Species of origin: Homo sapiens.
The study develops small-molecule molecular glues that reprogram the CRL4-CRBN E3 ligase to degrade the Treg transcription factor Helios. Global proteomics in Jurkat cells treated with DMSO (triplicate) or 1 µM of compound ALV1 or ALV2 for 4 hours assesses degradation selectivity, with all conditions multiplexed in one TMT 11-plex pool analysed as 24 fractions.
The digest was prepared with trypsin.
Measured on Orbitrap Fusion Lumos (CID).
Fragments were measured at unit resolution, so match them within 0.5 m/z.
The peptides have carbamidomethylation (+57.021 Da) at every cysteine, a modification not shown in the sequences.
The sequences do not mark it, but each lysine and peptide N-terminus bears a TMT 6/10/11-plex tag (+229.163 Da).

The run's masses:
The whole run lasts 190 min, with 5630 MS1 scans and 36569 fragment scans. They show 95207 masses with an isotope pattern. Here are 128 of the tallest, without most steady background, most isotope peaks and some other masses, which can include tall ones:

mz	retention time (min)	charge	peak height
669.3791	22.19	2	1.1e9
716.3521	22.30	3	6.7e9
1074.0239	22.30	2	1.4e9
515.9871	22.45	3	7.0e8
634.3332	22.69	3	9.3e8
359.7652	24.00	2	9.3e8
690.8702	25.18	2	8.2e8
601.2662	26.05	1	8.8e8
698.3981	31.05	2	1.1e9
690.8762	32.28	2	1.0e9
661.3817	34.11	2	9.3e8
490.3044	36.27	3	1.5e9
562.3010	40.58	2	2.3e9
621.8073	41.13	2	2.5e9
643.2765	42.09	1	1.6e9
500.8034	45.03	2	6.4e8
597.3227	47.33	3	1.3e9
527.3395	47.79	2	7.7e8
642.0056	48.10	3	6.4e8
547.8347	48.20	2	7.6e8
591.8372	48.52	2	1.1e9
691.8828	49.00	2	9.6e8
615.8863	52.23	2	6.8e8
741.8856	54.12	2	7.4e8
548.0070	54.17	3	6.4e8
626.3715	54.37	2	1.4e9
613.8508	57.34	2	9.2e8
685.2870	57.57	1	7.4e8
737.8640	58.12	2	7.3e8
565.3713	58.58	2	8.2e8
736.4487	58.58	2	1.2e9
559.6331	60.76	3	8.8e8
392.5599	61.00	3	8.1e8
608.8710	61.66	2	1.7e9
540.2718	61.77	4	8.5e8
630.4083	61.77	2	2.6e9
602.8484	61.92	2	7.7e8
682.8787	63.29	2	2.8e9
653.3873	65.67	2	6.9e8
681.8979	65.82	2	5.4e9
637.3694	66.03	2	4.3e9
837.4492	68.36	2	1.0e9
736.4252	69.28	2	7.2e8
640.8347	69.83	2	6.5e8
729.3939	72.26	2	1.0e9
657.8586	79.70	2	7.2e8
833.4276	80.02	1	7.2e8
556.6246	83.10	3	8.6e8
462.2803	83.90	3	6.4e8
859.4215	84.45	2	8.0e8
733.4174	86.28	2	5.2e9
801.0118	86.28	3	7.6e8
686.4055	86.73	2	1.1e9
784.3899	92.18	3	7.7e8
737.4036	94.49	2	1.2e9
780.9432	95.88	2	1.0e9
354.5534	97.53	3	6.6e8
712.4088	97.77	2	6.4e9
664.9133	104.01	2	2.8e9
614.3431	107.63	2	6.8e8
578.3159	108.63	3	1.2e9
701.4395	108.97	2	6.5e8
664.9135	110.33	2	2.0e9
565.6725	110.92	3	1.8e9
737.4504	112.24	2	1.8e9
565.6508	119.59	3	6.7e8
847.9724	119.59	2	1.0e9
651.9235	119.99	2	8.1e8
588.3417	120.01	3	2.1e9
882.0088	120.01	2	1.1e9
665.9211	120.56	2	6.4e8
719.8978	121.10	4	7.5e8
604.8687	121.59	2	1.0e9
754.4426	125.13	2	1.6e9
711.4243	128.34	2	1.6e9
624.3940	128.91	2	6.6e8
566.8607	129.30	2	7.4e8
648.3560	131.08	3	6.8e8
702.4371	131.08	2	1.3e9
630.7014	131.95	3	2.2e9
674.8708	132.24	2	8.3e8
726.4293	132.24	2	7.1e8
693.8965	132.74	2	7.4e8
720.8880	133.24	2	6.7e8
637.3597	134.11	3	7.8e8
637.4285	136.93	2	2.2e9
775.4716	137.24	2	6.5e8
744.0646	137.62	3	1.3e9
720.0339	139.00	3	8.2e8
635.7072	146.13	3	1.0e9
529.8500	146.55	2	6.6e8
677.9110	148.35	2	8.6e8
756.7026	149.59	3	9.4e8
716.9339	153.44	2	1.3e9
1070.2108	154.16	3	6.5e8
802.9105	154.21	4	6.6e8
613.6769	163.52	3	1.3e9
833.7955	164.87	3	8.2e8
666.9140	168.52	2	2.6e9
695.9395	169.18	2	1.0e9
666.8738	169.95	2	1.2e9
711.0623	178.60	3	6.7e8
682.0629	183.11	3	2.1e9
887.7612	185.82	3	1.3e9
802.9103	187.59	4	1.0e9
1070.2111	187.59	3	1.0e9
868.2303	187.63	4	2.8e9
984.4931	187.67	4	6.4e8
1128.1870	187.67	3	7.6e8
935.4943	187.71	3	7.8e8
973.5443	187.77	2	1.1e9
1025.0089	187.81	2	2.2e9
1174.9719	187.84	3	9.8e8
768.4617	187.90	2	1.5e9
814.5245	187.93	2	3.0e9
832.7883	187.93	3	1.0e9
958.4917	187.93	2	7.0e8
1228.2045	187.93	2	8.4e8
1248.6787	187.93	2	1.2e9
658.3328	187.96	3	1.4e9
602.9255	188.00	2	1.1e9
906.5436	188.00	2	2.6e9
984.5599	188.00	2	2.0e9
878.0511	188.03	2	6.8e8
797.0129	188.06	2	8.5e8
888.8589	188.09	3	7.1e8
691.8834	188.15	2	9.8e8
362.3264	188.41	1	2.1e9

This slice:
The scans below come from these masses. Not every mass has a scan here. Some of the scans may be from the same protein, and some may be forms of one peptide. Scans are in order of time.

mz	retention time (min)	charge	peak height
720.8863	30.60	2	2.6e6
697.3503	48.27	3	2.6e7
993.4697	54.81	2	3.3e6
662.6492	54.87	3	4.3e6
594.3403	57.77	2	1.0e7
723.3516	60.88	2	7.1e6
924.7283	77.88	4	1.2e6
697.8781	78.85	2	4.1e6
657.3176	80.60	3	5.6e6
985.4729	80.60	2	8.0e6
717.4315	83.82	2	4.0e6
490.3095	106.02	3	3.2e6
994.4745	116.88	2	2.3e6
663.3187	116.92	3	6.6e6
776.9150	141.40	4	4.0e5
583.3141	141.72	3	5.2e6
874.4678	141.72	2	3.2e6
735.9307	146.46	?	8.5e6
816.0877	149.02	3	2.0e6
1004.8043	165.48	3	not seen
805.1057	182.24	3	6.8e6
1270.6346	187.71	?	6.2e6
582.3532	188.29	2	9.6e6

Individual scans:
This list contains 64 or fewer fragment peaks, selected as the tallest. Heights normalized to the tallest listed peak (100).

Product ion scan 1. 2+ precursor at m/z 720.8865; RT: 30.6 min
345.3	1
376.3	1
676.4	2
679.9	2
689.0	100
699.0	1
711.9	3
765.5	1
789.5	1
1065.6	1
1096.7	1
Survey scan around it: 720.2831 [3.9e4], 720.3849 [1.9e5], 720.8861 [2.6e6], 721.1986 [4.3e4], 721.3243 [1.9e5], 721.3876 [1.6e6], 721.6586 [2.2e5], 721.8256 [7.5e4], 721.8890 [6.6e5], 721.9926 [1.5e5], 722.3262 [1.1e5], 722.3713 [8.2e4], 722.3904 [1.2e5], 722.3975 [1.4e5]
Annotated peaks:
| m/z | ion |
|---|---|
| 376.3 | y1+ +K |
| 345.3 | b1+ +D |
| 676.4 | b4+ +TTE |
| 789.5 | b5+ +L |
| 1065.6 | b7+ +M(+15.99)E |
| 711.9 | prec-H2O++ |
Proposed peptide: DTTELM(+15.99)EK [0.90]

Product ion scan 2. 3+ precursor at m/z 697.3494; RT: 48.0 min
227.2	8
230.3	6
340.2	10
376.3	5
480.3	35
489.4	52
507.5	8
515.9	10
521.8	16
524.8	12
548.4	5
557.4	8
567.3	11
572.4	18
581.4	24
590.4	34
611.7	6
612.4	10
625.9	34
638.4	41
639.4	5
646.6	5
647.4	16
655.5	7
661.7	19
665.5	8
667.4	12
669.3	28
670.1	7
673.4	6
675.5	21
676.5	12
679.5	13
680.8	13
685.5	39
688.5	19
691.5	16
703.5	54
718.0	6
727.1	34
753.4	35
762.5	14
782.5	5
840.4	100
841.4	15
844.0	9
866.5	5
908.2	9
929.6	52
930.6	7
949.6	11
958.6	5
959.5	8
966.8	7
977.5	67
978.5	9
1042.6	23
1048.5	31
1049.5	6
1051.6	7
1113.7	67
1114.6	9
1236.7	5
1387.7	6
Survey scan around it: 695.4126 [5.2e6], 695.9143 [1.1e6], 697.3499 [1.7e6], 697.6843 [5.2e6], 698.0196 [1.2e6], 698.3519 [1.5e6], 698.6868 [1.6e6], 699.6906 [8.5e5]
Annotated peaks:
| m/z | ion |
|---|---|
| 567.3 | y4+ |
| 638.4 | y5+ +A |
| 753.4 | y6+ +D |
| 840.4 | y7+ +S |
| 977.5 | y8+ +H |
| 489.4 | y8++ |
| 1048.5 | y9+ +A |
| 524.8 | y9++ |
| 581.4 | y10++ +L |
| 1387.7 | y12+ +PE |
| 866.5 | y16++ |
| 590.4 | b4+ |
| 703.5 | b5+ +I |
| 929.6 | b7+ +PE |
| 1042.6 | b8+ +L |
| 521.8 | b8++ |
| 1113.7 | b9+ +A |
| 557.4 | b9++ |
| 625.9 | b10++ +H |
| 669.3 | b11++ +S |
| 727.1 | b12++ +D |
| 762.5 | b13++ +A |
| 844.0 | b14++ +Y |
| 908.2 | b15++ +Q |
| 958.6 | b16++ +T |
| 959.5 | y8-H2O+ |
| 480.3 | y8-H2O++ |
| 515.9 | y9-H2O++ |
| 782.5 | b6-H2O+ |
| 548.4 | b9-H2O++ |
| 718.0 | b12-H2O++ |
| 949.6 | b16-H2O++ |
| 675.5 | a5+ |
| 572.4 | b4-H2O+ or y10-H2O++ |
| 685.5 | b5-H2O+ or y12-H2O++ |
| 691.5 | prec-H2O+++ |
| 639.4 | y5+ isotope |
| 841.4 | y7+ isotope |
| 930.6 | b7+ isotope |
| 978.5 | y8+ isotope |
| 1049.5 | y9+ isotope |
| 1114.6 | b9+ isotope |
Proposed peptide: EGSSIPELAHSDAYQTR [0.99]

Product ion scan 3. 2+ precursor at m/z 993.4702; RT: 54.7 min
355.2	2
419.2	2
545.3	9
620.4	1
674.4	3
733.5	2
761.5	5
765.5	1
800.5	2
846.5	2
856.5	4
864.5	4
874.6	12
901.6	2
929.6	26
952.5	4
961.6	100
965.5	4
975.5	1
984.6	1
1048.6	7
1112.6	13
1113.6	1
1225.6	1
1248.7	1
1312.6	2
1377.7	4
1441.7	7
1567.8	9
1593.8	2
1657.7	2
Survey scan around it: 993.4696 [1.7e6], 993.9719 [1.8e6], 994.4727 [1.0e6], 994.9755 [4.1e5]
Annotated peaks:
| m/z | ion |
|---|---|
| 419.2 | y3+ +M(+15.99)PR |
| 765.5 | y7+ |
| 1112.6 | y10+ +PSY |
| 1225.6 | y11+ +I |
| 1312.6 | y12+ +S |
| 1441.7 | y13+ +E |
| 1657.7 | y15+ +TD |
| 545.3 | b3+ +VTD |
| 674.4 | b4+ +E |
| 761.5 | b5+ +S |
| 874.6 | b6+ +I |
| 1567.8 | b13+ |
| 856.5 | b6-H2O+ |
| 846.5 | a6+ |
| 1113.6 | y10+ isotope |
Proposed peptide: VTDESIPSYSGSDM(+15.99)PR [0.90]

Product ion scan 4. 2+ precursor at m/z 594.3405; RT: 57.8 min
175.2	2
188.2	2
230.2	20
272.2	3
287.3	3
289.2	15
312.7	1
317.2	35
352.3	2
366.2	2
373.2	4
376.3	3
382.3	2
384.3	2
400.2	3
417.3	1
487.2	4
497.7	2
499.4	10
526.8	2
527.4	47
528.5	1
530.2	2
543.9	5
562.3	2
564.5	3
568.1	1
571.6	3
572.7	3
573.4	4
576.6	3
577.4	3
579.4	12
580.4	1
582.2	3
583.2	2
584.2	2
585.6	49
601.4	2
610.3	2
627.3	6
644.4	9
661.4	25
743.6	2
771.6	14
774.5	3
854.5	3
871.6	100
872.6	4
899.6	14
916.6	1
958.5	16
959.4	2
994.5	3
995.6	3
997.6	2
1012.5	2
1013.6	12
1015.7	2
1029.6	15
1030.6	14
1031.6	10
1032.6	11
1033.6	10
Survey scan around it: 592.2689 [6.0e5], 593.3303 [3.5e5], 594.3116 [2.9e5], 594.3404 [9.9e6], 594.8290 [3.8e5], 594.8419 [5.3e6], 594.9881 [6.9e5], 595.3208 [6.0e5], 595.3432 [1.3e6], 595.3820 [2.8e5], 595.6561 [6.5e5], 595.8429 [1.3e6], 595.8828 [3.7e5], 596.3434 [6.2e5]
Annotated peaks:
| m/z | ion |
|---|---|
| 175.2 | y1+ +R |
| 289.2 | y2+ +N |
| 417.3 | y3+ +Q |
| 661.4 | y5+ +PF |
| 774.5 | y6+ +L |
| 871.6 | y7+ +P |
| 317.2 | b1+ +S |
| 527.4 | b3+ +PL |
| 771.6 | b5+ +PF |
| 899.6 | b6+ +Q |
| 1013.6 | b7+ +N |
| 272.2 | y2-NH3+ |
| 400.2 | y3-NH3+ |
| 644.4 | y5-NH3+ |
| 854.5 | y7-NH3+ |
| 995.6 | b7-H2O+ |
| 499.4 | a3+ |
| 743.6 | a5+ |
| 585.6 | prec-H2O++ |
| 528.5 | b3+ isotope |
| 872.6 | y7+ isotope |
Proposed peptide: SPLPFQNR [0.99]

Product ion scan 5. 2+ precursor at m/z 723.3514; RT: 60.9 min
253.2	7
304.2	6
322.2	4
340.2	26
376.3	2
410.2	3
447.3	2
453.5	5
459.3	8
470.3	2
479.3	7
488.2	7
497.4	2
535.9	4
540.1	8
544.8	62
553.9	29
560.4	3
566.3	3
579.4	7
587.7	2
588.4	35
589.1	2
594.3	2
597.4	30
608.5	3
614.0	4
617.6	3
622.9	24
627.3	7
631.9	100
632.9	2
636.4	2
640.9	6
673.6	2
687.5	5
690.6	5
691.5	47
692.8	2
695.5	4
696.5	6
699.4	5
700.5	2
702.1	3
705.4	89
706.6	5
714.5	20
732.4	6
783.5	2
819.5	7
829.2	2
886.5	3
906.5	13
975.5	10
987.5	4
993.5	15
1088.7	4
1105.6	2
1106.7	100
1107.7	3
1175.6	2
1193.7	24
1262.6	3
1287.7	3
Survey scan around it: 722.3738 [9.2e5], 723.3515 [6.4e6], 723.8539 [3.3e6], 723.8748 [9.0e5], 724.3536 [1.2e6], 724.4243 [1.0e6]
Annotated peaks:
| m/z | ion |
|---|---|
| 253.2 | y2+ +SF |
| 340.2 | y3+ +S |
| 886.5 | y9+ |
| 987.5 | y10+ +T |
| 459.3 | b2+ +TQ |
| 560.4 | b3+ +T |
| 732.4 | b5+ +GD |
| 819.5 | b6+ +S |
| 906.5 | b7+ +S |
| 993.5 | b8+ +S |
| 1106.7 | b9+ +I |
| 1193.7 | b10+ +S |
| 322.2 | y3-H2O+ |
| 975.5 | b8-H2O+ |
| 1088.7 | b9-H2O+ |
| 1175.6 | b10-H2O+ |
| 1262.6 | b11-H2O+ |
| 1107.7 | b9+ isotope |
Proposed peptide: TQTGDSSSISSF [0.99]

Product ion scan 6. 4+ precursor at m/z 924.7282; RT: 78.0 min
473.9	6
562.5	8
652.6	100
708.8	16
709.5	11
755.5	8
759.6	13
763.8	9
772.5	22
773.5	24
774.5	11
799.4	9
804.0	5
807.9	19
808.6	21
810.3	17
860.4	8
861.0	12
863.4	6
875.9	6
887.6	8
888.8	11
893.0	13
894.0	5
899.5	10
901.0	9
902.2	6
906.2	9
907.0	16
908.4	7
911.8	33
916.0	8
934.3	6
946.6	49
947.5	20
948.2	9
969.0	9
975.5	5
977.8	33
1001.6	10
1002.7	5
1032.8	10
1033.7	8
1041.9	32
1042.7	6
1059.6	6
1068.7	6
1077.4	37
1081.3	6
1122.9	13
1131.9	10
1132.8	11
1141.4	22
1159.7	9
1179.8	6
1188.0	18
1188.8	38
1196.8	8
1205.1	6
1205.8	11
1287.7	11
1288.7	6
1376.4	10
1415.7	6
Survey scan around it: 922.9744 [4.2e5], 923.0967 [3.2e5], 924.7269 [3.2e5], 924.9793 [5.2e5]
Annotated peaks:
| m/z | ion |
|---|---|
| 562.5 | y2+ +WK |
| 946.6 | y6+ |
| 473.9 | y6++ |
| 759.6 | y9++ +TIK |
| 810.3 | y10++ +T |
| 934.3 | y12++ +M(+15.99)T |
| 977.8 | y13++ +S |
| 1041.9 | y14++ +Q |
| 1077.4 | y15++ +A |
| 1141.4 | y16++ +Q |
| 1205.1 | y17++ +Q |
| 804.0 | y17+++ |
| 899.5 | y20+++ +GTQ |
| 975.5 | y22+++ +NN |
| 773.5 | b5+ |
| 887.6 | b6+ +N |
| 1001.6 | b7+ +N |
| 1159.7 | b9+ +GT |
| 1287.7 | b10+ +Q |
| 1415.7 | b11+ +Q |
| 807.9 | b13++ +QA |
| 1032.8 | y14-H2O++ |
| 774.5 | b5+ isotope |
| 947.5 | y6+ isotope |
| 1002.7 | b7+ isotope |
| 1288.7 | b10+ isotope |
Proposed peptide: NTNTINNGTQQQAQSM(+15.99)TTTIKPGDDWK [0.99]

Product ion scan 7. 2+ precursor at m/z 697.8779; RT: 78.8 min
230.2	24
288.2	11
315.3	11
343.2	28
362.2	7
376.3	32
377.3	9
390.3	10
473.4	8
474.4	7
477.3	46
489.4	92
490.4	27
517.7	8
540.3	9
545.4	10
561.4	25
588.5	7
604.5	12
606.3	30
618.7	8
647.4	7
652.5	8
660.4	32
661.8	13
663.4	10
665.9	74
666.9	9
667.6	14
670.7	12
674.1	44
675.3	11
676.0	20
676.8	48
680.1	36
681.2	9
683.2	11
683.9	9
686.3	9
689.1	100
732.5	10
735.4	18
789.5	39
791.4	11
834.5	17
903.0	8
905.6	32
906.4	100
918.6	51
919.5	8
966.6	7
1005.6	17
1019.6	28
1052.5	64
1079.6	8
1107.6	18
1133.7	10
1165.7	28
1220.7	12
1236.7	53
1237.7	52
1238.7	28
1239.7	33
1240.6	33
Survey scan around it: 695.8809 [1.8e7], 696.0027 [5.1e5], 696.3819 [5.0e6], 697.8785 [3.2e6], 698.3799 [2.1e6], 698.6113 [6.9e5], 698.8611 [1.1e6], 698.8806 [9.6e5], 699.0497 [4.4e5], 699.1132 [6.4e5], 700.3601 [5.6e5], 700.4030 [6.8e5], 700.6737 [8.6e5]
Annotated peaks:
| m/z | ion |
|---|---|
| 376.3 | y4+ |
| 477.3 | y5+ +T |
| 606.3 | y6+ +E |
| 735.4 | y7+ +E |
| 834.5 | y8+ +V |
| 905.6 | y9+ +A |
| 1052.5 | y10+ +F |
| 343.2 | b1+ +L |
| 490.4 | b2+ +F |
| 561.4 | b3+ +A |
| 660.4 | b4+ +V |
| 789.5 | b5+ +E |
| 918.6 | b6+ +E |
| 1019.6 | b7+ +T |
| 1133.7 | b9+ +GG |
| 1220.7 | b10+ +S |
| 588.5 | y6-H2O+ |
| 473.4 | b2-NH3+ |
| 315.3 | a1+ |
| 689.1 | prec-H2O++ |
| 377.3 | y4+ isotope |
| 919.5 | b6+ isotope |
Proposed peptide: LFAVEETGGSR [0.99]

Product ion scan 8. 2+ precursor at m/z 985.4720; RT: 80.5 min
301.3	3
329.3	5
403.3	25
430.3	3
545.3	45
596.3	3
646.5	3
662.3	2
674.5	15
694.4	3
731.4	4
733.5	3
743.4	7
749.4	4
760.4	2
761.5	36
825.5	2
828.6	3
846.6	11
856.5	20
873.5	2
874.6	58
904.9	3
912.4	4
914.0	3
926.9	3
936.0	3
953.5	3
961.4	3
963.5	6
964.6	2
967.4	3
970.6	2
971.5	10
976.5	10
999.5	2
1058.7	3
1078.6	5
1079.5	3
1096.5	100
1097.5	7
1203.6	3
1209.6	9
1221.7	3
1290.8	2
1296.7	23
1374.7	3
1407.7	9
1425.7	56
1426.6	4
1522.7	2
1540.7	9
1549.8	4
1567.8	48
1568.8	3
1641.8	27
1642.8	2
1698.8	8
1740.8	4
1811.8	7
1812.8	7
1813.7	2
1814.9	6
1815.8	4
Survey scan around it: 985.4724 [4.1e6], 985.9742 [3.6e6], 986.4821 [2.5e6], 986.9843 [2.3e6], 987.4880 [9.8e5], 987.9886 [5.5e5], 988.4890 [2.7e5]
Relative to scan 3, the neutral mass is about 16.00 Da lighter. Recurring here: that scan's b3+, b4+, b5+, b6+ and b13+. Shifted by that mass: scan 3's y3+ to 403.3, y7+ to 749.4, y10+ to 1096.5, y11+ to 1209.6, y12+ to 1296.7.
Annotated peaks:
| m/z | ion |
|---|---|
| 403.3 | y3+ +MPR |
| 662.3 | y6+ +GSD |
| 749.4 | y7+ +S |
| 912.4 | y8+ +Y |
| 999.5 | y9+ +S |
| 1096.5 | y10+ +P |
| 1209.6 | y11+ +I |
| 1296.7 | y12+ +S |
| 1425.7 | y13+ +E |
| 1540.7 | y14+ +D |
| 1641.8 | y15+ +T |
| 329.3 | b1+ +V |
| 430.3 | b2+ +T |
| 545.3 | b3+ +D |
| 674.5 | b4+ +E |
| 761.5 | b5+ +S |
| 874.6 | b6+ +I |
| 971.5 | b7+ +P |
| 1058.7 | b8+ +S |
| 1221.7 | b9+ +Y |
| 1567.8 | b13+ |
| 1698.8 | b14+ +M |
| 731.4 | y7-H2O+ |
| 1078.6 | y10-H2O+ |
| 1407.7 | y13-H2O+ |
| 1522.7 | y14-H2O+ |
| 743.4 | b5-H2O+ |
| 856.5 | b6-H2O+ |
| 953.5 | b7-H2O+ |
| 1203.6 | b9-H2O+ |
| 1290.8 | b10-H2O+ |
| 1549.8 | b13-H2O+ |
| 301.3 | a1+ |
| 646.5 | a4+ |
| 733.5 | a5+ |
| 846.6 | a6+ |
| 976.5 | prec-H2O++ |
| 1097.5 | y10+ isotope |
| 1426.6 | y13+ isotope |
| 1568.8 | b13+ isotope |
| 1642.8 | y15+ isotope |
Proposed peptide: VTDESIPSYSGSDMPR [0.99]

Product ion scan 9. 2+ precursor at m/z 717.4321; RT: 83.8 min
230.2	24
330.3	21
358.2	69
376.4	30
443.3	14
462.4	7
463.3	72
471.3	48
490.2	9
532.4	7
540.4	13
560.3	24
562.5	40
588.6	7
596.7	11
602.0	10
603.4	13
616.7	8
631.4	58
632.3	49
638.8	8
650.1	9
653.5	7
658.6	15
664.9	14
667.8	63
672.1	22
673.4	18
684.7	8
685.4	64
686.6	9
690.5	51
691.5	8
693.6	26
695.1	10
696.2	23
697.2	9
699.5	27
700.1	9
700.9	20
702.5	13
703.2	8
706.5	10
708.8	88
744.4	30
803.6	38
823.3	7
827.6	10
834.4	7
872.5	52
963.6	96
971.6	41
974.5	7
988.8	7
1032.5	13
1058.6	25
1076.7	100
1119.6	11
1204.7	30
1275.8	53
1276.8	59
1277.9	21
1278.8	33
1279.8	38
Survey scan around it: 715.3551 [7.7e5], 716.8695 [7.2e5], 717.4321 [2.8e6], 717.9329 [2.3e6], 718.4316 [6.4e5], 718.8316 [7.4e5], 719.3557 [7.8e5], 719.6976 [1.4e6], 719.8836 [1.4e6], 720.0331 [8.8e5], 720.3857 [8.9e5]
Annotated peaks:
| m/z | ion |
|---|---|
| 376.4 | y1+ +K |
| 463.3 | y2+ +S |
| 562.5 | y3+ +V |
| 690.5 | y4+ +Q |
| 803.6 | y5+ +I |
| 963.6 | y6+ +C |
| 1076.7 | y7+ +I |
| 358.2 | b1+ +Q |
| 471.3 | b2+ +I |
| 631.4 | b3+ +C |
| 744.4 | b4+ +I |
| 872.5 | b5+ +Q |
| 971.6 | b6+ +V |
| 1058.6 | b7+ +S |
| 673.4 | y4-NH3+ |
| 330.3 | a1+ |
| 443.3 | a2+ |
| 603.4 | a3+ |
| 708.8 | prec-H2O++ |
| 691.5 | y4+ isotope |
Proposed peptide: QICIQVSK [0.99]

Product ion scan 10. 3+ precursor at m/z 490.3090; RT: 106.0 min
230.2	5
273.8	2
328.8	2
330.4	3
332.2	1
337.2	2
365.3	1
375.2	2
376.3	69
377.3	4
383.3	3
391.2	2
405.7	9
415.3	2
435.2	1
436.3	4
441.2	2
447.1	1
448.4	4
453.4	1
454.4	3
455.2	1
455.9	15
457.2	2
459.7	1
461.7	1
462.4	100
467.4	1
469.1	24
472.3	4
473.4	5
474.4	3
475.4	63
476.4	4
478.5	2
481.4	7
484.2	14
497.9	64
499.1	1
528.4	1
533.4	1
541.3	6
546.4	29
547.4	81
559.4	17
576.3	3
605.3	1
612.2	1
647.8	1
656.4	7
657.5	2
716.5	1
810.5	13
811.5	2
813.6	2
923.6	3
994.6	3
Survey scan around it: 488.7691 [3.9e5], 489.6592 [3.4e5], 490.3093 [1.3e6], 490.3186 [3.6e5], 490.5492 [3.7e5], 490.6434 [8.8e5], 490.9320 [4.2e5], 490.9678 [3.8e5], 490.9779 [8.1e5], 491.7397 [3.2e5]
Annotated peaks:
| m/z | ion |
|---|---|
| 376.3 | y1+ +K |
| 475.4 | y2+ +V |
| 546.4 | y3+ +A |
| 273.8 | y3++ |
| 330.4 | y4++ +L |
| 716.5 | y5+ +G |
| 813.6 | y6+ +P |
| 455.9 | y7++ +P |
| 559.4 | b3+ +Q(+0.98)SL |
| 656.4 | b4+ +P |
| 810.5 | b6+ +PG |
| 405.7 | b6++ |
| 923.6 | b7+ +L |
| 462.4 | b7++ |
| 994.6 | b8+ +A |
| 497.9 | b8++ |
| 547.4 | b9++ +V |
| 541.3 | b3-H2O+ |
| 476.4 | y2+ isotope |
| 657.5 | b4+ isotope |
| 811.5 | b6+ isotope |
Proposed peptide: Q(+0.98)SLPPGLAVK [0.95]

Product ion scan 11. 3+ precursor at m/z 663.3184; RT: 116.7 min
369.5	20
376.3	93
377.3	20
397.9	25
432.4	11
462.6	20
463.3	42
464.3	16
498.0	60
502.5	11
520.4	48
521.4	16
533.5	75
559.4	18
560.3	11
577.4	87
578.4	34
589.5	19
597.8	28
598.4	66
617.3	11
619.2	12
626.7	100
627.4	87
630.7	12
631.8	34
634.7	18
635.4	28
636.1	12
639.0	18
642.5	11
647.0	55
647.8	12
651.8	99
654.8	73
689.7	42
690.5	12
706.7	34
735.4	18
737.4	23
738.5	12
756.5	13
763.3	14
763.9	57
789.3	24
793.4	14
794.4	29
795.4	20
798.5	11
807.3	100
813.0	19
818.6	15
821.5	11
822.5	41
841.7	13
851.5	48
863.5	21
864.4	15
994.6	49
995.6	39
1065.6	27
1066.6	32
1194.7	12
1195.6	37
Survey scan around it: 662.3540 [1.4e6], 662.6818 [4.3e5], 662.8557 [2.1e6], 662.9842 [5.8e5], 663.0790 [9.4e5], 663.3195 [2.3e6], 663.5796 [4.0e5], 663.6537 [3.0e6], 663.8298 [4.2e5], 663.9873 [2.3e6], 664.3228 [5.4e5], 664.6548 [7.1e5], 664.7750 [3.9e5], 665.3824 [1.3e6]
Annotated peaks:
| m/z | ion |
|---|---|
| 376.3 | y1+ +K |
| 463.3 | y2+ +S |
| 520.4 | y3+ +G |
| 577.4 | y4+ +G |
| 737.4 | y5+ +C |
| 369.5 | y5++ |
| 794.4 | y6+ +G |
| 397.9 | y6++ |
| 462.6 | y7++ +E |
| 994.6 | y8+ +A |
| 498.0 | y8++ |
| 863.5 | b5+ |
| 1065.6 | b7+ +MA |
| 533.5 | b7++ |
| 1194.7 | b8+ +E |
| 597.8 | b8++ |
| 626.7 | b9++ +G |
| 706.7 | b10++ +C |
| 763.3 | b12++ +GG |
| 807.3 | b13++ +S |
| 559.4 | y4-H2O+ |
| 617.3 | b9-H2O++ |
| 377.3 | y1+ isotope |
| 464.3 | y2+ isotope |
| 521.4 | y3+ isotope |
| 578.4 | y4+ isotope |
| 738.5 | y5+ isotope |
| 864.4 | b5+ isotope |
| 995.6 | y8+ isotope |
Proposed peptide: WADNFMAEGCGGSK [0.99]

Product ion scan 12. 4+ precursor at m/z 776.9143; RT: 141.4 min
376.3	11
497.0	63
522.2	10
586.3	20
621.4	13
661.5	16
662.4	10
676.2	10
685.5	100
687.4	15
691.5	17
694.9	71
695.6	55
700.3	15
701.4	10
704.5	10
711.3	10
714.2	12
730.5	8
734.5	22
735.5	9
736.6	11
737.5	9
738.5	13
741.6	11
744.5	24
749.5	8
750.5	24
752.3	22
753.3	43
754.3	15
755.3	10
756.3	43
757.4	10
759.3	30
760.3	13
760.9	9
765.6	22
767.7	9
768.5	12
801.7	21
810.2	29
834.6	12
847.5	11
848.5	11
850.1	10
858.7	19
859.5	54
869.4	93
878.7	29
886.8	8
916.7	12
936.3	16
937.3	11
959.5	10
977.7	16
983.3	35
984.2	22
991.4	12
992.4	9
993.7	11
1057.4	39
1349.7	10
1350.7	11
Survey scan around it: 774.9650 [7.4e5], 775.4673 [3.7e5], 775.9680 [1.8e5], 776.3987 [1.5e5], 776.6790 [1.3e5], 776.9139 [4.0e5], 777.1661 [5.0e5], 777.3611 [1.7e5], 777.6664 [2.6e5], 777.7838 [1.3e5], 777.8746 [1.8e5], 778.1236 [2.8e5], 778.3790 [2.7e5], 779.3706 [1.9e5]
Annotated peaks:
| m/z | ion |
|---|---|
| 376.3 | y1+ +K |
| 497.0 | y4++ +VCK |
| 694.9 | y8++ |
| 810.2 | y10++ +DD |
| 878.7 | y11++ +H |
| 586.3 | y11+++ |
| 936.3 | y12++ +D |
| 700.3 | y14+++ +VQ |
| 522.2 | b2+ +YE |
| 621.4 | b3+ +V |
| 734.5 | b4+ +L |
| 847.5 | b5+ +L |
| 1349.7 | b9+ |
| 1057.4 | b16++ |
| 850.1 | b12-H2O++ |
| 735.5 | b4+ isotope |
| 1350.7 | b9+ isotope |
Proposed peptide: YEVLLCVQDHDDPAIDVCKK [0.99]

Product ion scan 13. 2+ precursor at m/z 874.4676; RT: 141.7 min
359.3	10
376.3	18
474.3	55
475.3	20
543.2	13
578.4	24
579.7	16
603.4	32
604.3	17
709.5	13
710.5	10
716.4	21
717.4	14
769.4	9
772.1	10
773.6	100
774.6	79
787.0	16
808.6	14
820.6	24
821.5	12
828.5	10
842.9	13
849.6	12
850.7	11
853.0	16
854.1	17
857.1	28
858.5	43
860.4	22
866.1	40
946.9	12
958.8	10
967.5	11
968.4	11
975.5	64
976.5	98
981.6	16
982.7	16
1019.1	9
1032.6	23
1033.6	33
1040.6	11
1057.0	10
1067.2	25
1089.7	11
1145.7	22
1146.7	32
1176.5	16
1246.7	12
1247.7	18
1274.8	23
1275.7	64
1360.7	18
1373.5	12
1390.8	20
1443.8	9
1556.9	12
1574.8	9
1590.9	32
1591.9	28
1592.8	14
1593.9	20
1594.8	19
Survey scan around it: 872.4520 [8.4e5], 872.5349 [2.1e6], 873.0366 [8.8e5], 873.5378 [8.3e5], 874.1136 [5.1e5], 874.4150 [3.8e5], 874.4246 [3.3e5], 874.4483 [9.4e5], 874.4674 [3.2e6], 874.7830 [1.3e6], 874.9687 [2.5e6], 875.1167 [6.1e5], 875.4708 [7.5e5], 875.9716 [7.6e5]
Annotated peaks:
| m/z | ion |
|---|---|
| 773.6 | y7+ |
| 1032.6 | y10+ +GSD |
| 1145.7 | y11+ +L |
| 1274.8 | y12+ +E |
| 359.3 | b1+ +E |
| 474.3 | b2+ +D |
| 603.4 | b3+ +E |
| 716.4 | b4+ +L |
| 860.4 | b6+ +GS |
| 1246.7 | b10+ |
| 975.5 | b7+ or y9+ |
| 475.3 | b2+ isotope |
Proposed peptide: EDELGSDISALTLR [0.99]

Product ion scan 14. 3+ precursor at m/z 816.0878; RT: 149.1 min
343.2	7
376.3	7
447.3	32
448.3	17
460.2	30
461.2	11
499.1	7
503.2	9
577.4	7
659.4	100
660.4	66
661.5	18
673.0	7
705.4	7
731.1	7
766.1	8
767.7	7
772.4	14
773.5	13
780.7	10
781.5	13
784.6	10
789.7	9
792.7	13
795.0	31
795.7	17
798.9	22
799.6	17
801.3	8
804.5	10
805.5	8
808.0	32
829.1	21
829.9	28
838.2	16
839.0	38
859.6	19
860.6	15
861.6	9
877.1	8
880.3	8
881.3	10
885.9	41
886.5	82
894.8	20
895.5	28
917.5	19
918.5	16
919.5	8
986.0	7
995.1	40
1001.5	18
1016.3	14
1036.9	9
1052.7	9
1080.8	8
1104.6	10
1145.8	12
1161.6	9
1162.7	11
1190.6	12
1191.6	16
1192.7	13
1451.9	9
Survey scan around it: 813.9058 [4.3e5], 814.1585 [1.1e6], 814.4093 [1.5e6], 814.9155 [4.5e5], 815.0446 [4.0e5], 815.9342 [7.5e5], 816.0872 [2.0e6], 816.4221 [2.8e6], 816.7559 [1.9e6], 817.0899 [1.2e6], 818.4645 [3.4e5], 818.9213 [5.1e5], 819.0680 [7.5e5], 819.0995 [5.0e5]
Annotated peaks:
| m/z | ion |
|---|---|
| 376.3 | y1+ +K |
| 447.3 | y2+ +A |
| 659.4 | y4+ +PD |
| 772.4 | y5+ +I |
| 859.6 | y6+ +S |
| 460.2 | b2+ +DN(+0.98) |
| 705.4 | b5+ +GGM |
| 917.5 | b7+ +LV |
| 1190.6 | b9+ +WS |
| 838.2 | b13++ |
| 894.8 | b14++ +I |
| 829.1 | b13-H2O++ |
| 461.2 | b2+ isotope |
Proposed peptide: DN(+0.98)GGMLVWSPYHSIPDAK [0.95]

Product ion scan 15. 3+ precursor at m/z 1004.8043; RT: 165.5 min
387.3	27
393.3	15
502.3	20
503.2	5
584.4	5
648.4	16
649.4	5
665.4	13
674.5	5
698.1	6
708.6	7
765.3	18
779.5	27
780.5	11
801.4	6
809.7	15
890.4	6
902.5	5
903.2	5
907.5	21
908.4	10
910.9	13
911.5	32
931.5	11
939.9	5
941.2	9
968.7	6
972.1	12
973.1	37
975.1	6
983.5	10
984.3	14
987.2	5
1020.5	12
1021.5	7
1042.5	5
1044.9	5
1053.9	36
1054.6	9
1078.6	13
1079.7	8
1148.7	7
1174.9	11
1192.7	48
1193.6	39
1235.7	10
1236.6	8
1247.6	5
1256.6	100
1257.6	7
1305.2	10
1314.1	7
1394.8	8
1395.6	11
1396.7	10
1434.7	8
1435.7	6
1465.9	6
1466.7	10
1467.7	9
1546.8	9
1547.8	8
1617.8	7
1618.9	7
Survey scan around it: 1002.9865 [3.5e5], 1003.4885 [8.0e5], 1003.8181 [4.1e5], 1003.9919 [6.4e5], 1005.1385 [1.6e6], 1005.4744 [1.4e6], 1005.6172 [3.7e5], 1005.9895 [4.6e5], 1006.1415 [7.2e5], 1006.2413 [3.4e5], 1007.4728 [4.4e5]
Annotated peaks:
| m/z | ion |
|---|---|
| 387.3 | y3+ +PDR |
| 502.3 | y4+ +D |
| 665.4 | y5+ +Y |
| 779.5 | y6+ +N |
| 907.5 | y7+ +Q |
| 1020.5 | y8+ +L |
| 1148.7 | y9+ +Q |
| 1235.7 | y10+ +S |
| 1395.6 | y11+ +C |
| 1466.7 | y12+ +A |
| 910.9 | y16++ |
| 393.3 | b1+ +Y |
| 648.4 | b4+ +PGT |
| 931.5 | b7+ +PAD |
| 1078.6 | b8+ +F |
| 1192.7 | b9+ +N |
| 1546.8 | b13+ |
| 1617.8 | b14+ +A |
| 809.7 | b14++ |
| 1053.9 | b18++ |
| 1174.9 | b20++ +QN |
| 1256.6 | b21++ +Y |
| 890.4 | y7-NH3+ |
| 708.6 | b12-H2O++ |
| 503.2 | y4+ isotope |
| 649.4 | b4+ isotope |
| 780.5 | y6+ isotope |
| 908.4 | y7+ isotope |
| 1021.5 | y8+ isotope |
| 1079.7 | b8+ isotope |
| 1193.6 | b9+ isotope |
| 1236.6 | y10+ isotope |
| 1396.7 | y11+ isotope |
| 1467.7 | y12+ isotope |
| 1547.8 | b13+ isotope |
| 1618.9 | b14+ isotope |
Proposed peptide: YPGTPADFNPGSLACSQLQNYDPDR [0.99]

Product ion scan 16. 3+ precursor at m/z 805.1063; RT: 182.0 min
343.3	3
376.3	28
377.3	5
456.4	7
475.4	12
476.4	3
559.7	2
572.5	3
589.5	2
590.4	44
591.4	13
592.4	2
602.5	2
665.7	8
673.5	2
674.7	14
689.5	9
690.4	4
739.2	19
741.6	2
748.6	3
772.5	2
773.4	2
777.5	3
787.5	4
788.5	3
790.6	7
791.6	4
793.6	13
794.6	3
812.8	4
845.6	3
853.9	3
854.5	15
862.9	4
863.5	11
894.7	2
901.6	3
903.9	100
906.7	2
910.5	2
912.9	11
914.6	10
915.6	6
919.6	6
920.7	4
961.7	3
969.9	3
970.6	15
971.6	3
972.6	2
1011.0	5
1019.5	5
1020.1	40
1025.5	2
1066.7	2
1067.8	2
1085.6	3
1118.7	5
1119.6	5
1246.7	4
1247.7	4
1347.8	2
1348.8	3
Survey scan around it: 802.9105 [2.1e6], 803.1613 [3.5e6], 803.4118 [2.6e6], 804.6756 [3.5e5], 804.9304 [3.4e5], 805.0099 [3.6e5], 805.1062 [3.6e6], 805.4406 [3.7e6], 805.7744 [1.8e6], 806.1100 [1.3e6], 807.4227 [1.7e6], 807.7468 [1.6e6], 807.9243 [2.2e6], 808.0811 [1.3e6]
Annotated peaks:
| m/z | ion |
|---|---|
| 376.3 | y1+ +K |
| 475.4 | y2+ +V |
| 590.4 | y3+ +D |
| 689.5 | y4+ +V |
| 790.6 | y5+ +T |
| 919.6 | y6+ +E |
| 1066.7 | y7+ +F |
| 343.3 | b1+ +L |
| 673.5 | b4+ +SQD |
| 914.6 | b6+ +QI |
| 1118.7 | b8+ +GF |
| 1246.7 | b9+ +Q |
| 1347.8 | b10+ +T |
| 674.7 | b10++ |
| 912.9 | b14++ |
| 572.5 | y3-H2O+ |
| 772.5 | y5-H2O+ |
| 901.6 | y6-H2O+ |
| 665.7 | b10-H2O++ |
| 739.2 | b11-H2O++ |
| 903.9 | b14-H2O++ |
| 377.3 | y1+ isotope |
| 476.4 | y2+ isotope |
| 591.4 | y3+ isotope |
| 690.4 | y4+ isotope |
| 791.6 | y5+ isotope |
| 915.6 | b6+ isotope |
| 920.7 | y6+ isotope |
Proposed peptide: LSQDQIGFQTFETVDVK [0.99]

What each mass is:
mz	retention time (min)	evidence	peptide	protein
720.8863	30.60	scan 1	DTTELM(+15.99)EK	AKAP9
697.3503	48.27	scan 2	EGSSIPELAHSDAYQTR	AKAP9
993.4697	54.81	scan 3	VTDESIPSYSGSDM(+15.99)PR	AKAP9
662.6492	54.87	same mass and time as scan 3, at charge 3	VTDESIPSYSGSDM(+15.99)PR	AKAP9
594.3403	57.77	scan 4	SPLPFQNR	AKAP9
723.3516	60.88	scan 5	TQTGDSSSISSF	GRIPAP1
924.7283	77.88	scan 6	NTNTINNGTQQQAQSM(+15.99)TTTIKPGDDWK	DDX6
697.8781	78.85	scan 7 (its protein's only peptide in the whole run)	LFAVEETGGSR	IKBKE (rests on one peptide)
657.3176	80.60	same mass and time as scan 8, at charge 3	VTDESIPSYSGSDMPR	AKAP9
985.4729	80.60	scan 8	VTDESIPSYSGSDMPR	AKAP9
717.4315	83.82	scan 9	QICIQVSK	DDX6
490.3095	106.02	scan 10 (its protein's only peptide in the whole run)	Q(+0.98)SLPPGLAVK	RPL38 (rests on one peptide)
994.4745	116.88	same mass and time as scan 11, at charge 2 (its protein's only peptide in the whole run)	WADNFMAEGCGGSK	SLC35F6 (rests on one peptide)
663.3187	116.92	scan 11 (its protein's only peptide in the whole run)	WADNFMAEGCGGSK	SLC35F6 (rests on one peptide)
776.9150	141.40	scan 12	YEVLLCVQDHDDPAIDVCKK	UGCG
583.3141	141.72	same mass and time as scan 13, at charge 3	EDELGSDISALTLR	AKAP9
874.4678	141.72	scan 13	EDELGSDISALTLR	AKAP9
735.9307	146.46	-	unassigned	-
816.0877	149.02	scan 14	DN(+0.98)GGMLVWSPYHSIPDAK	RCOR3
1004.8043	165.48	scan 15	YPGTPADFNPGSLACSQLQNYDPDR	AKAP9
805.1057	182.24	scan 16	LSQDQIGFQTFETVDVK	AKAP9
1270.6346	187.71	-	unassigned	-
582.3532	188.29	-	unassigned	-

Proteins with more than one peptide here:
- Scans 1, 2, 3, 4, 8, 13, 15 and 16: 7 peptides of A-kinase anchor protein 9 (AKAP9, Q99996). These scans cover residues 937-944, 1493-1509, 1790-1805, 2594-2607, 2882-2898 and 3842-3874 of its 3907 residues.
- Scans 6 and 9: 2 peptides of Probable ATP-dependent RNA helicase DDX6 (DDX6, P26196). These scans cover residues 47-73 and 182-189 of its 483 residues.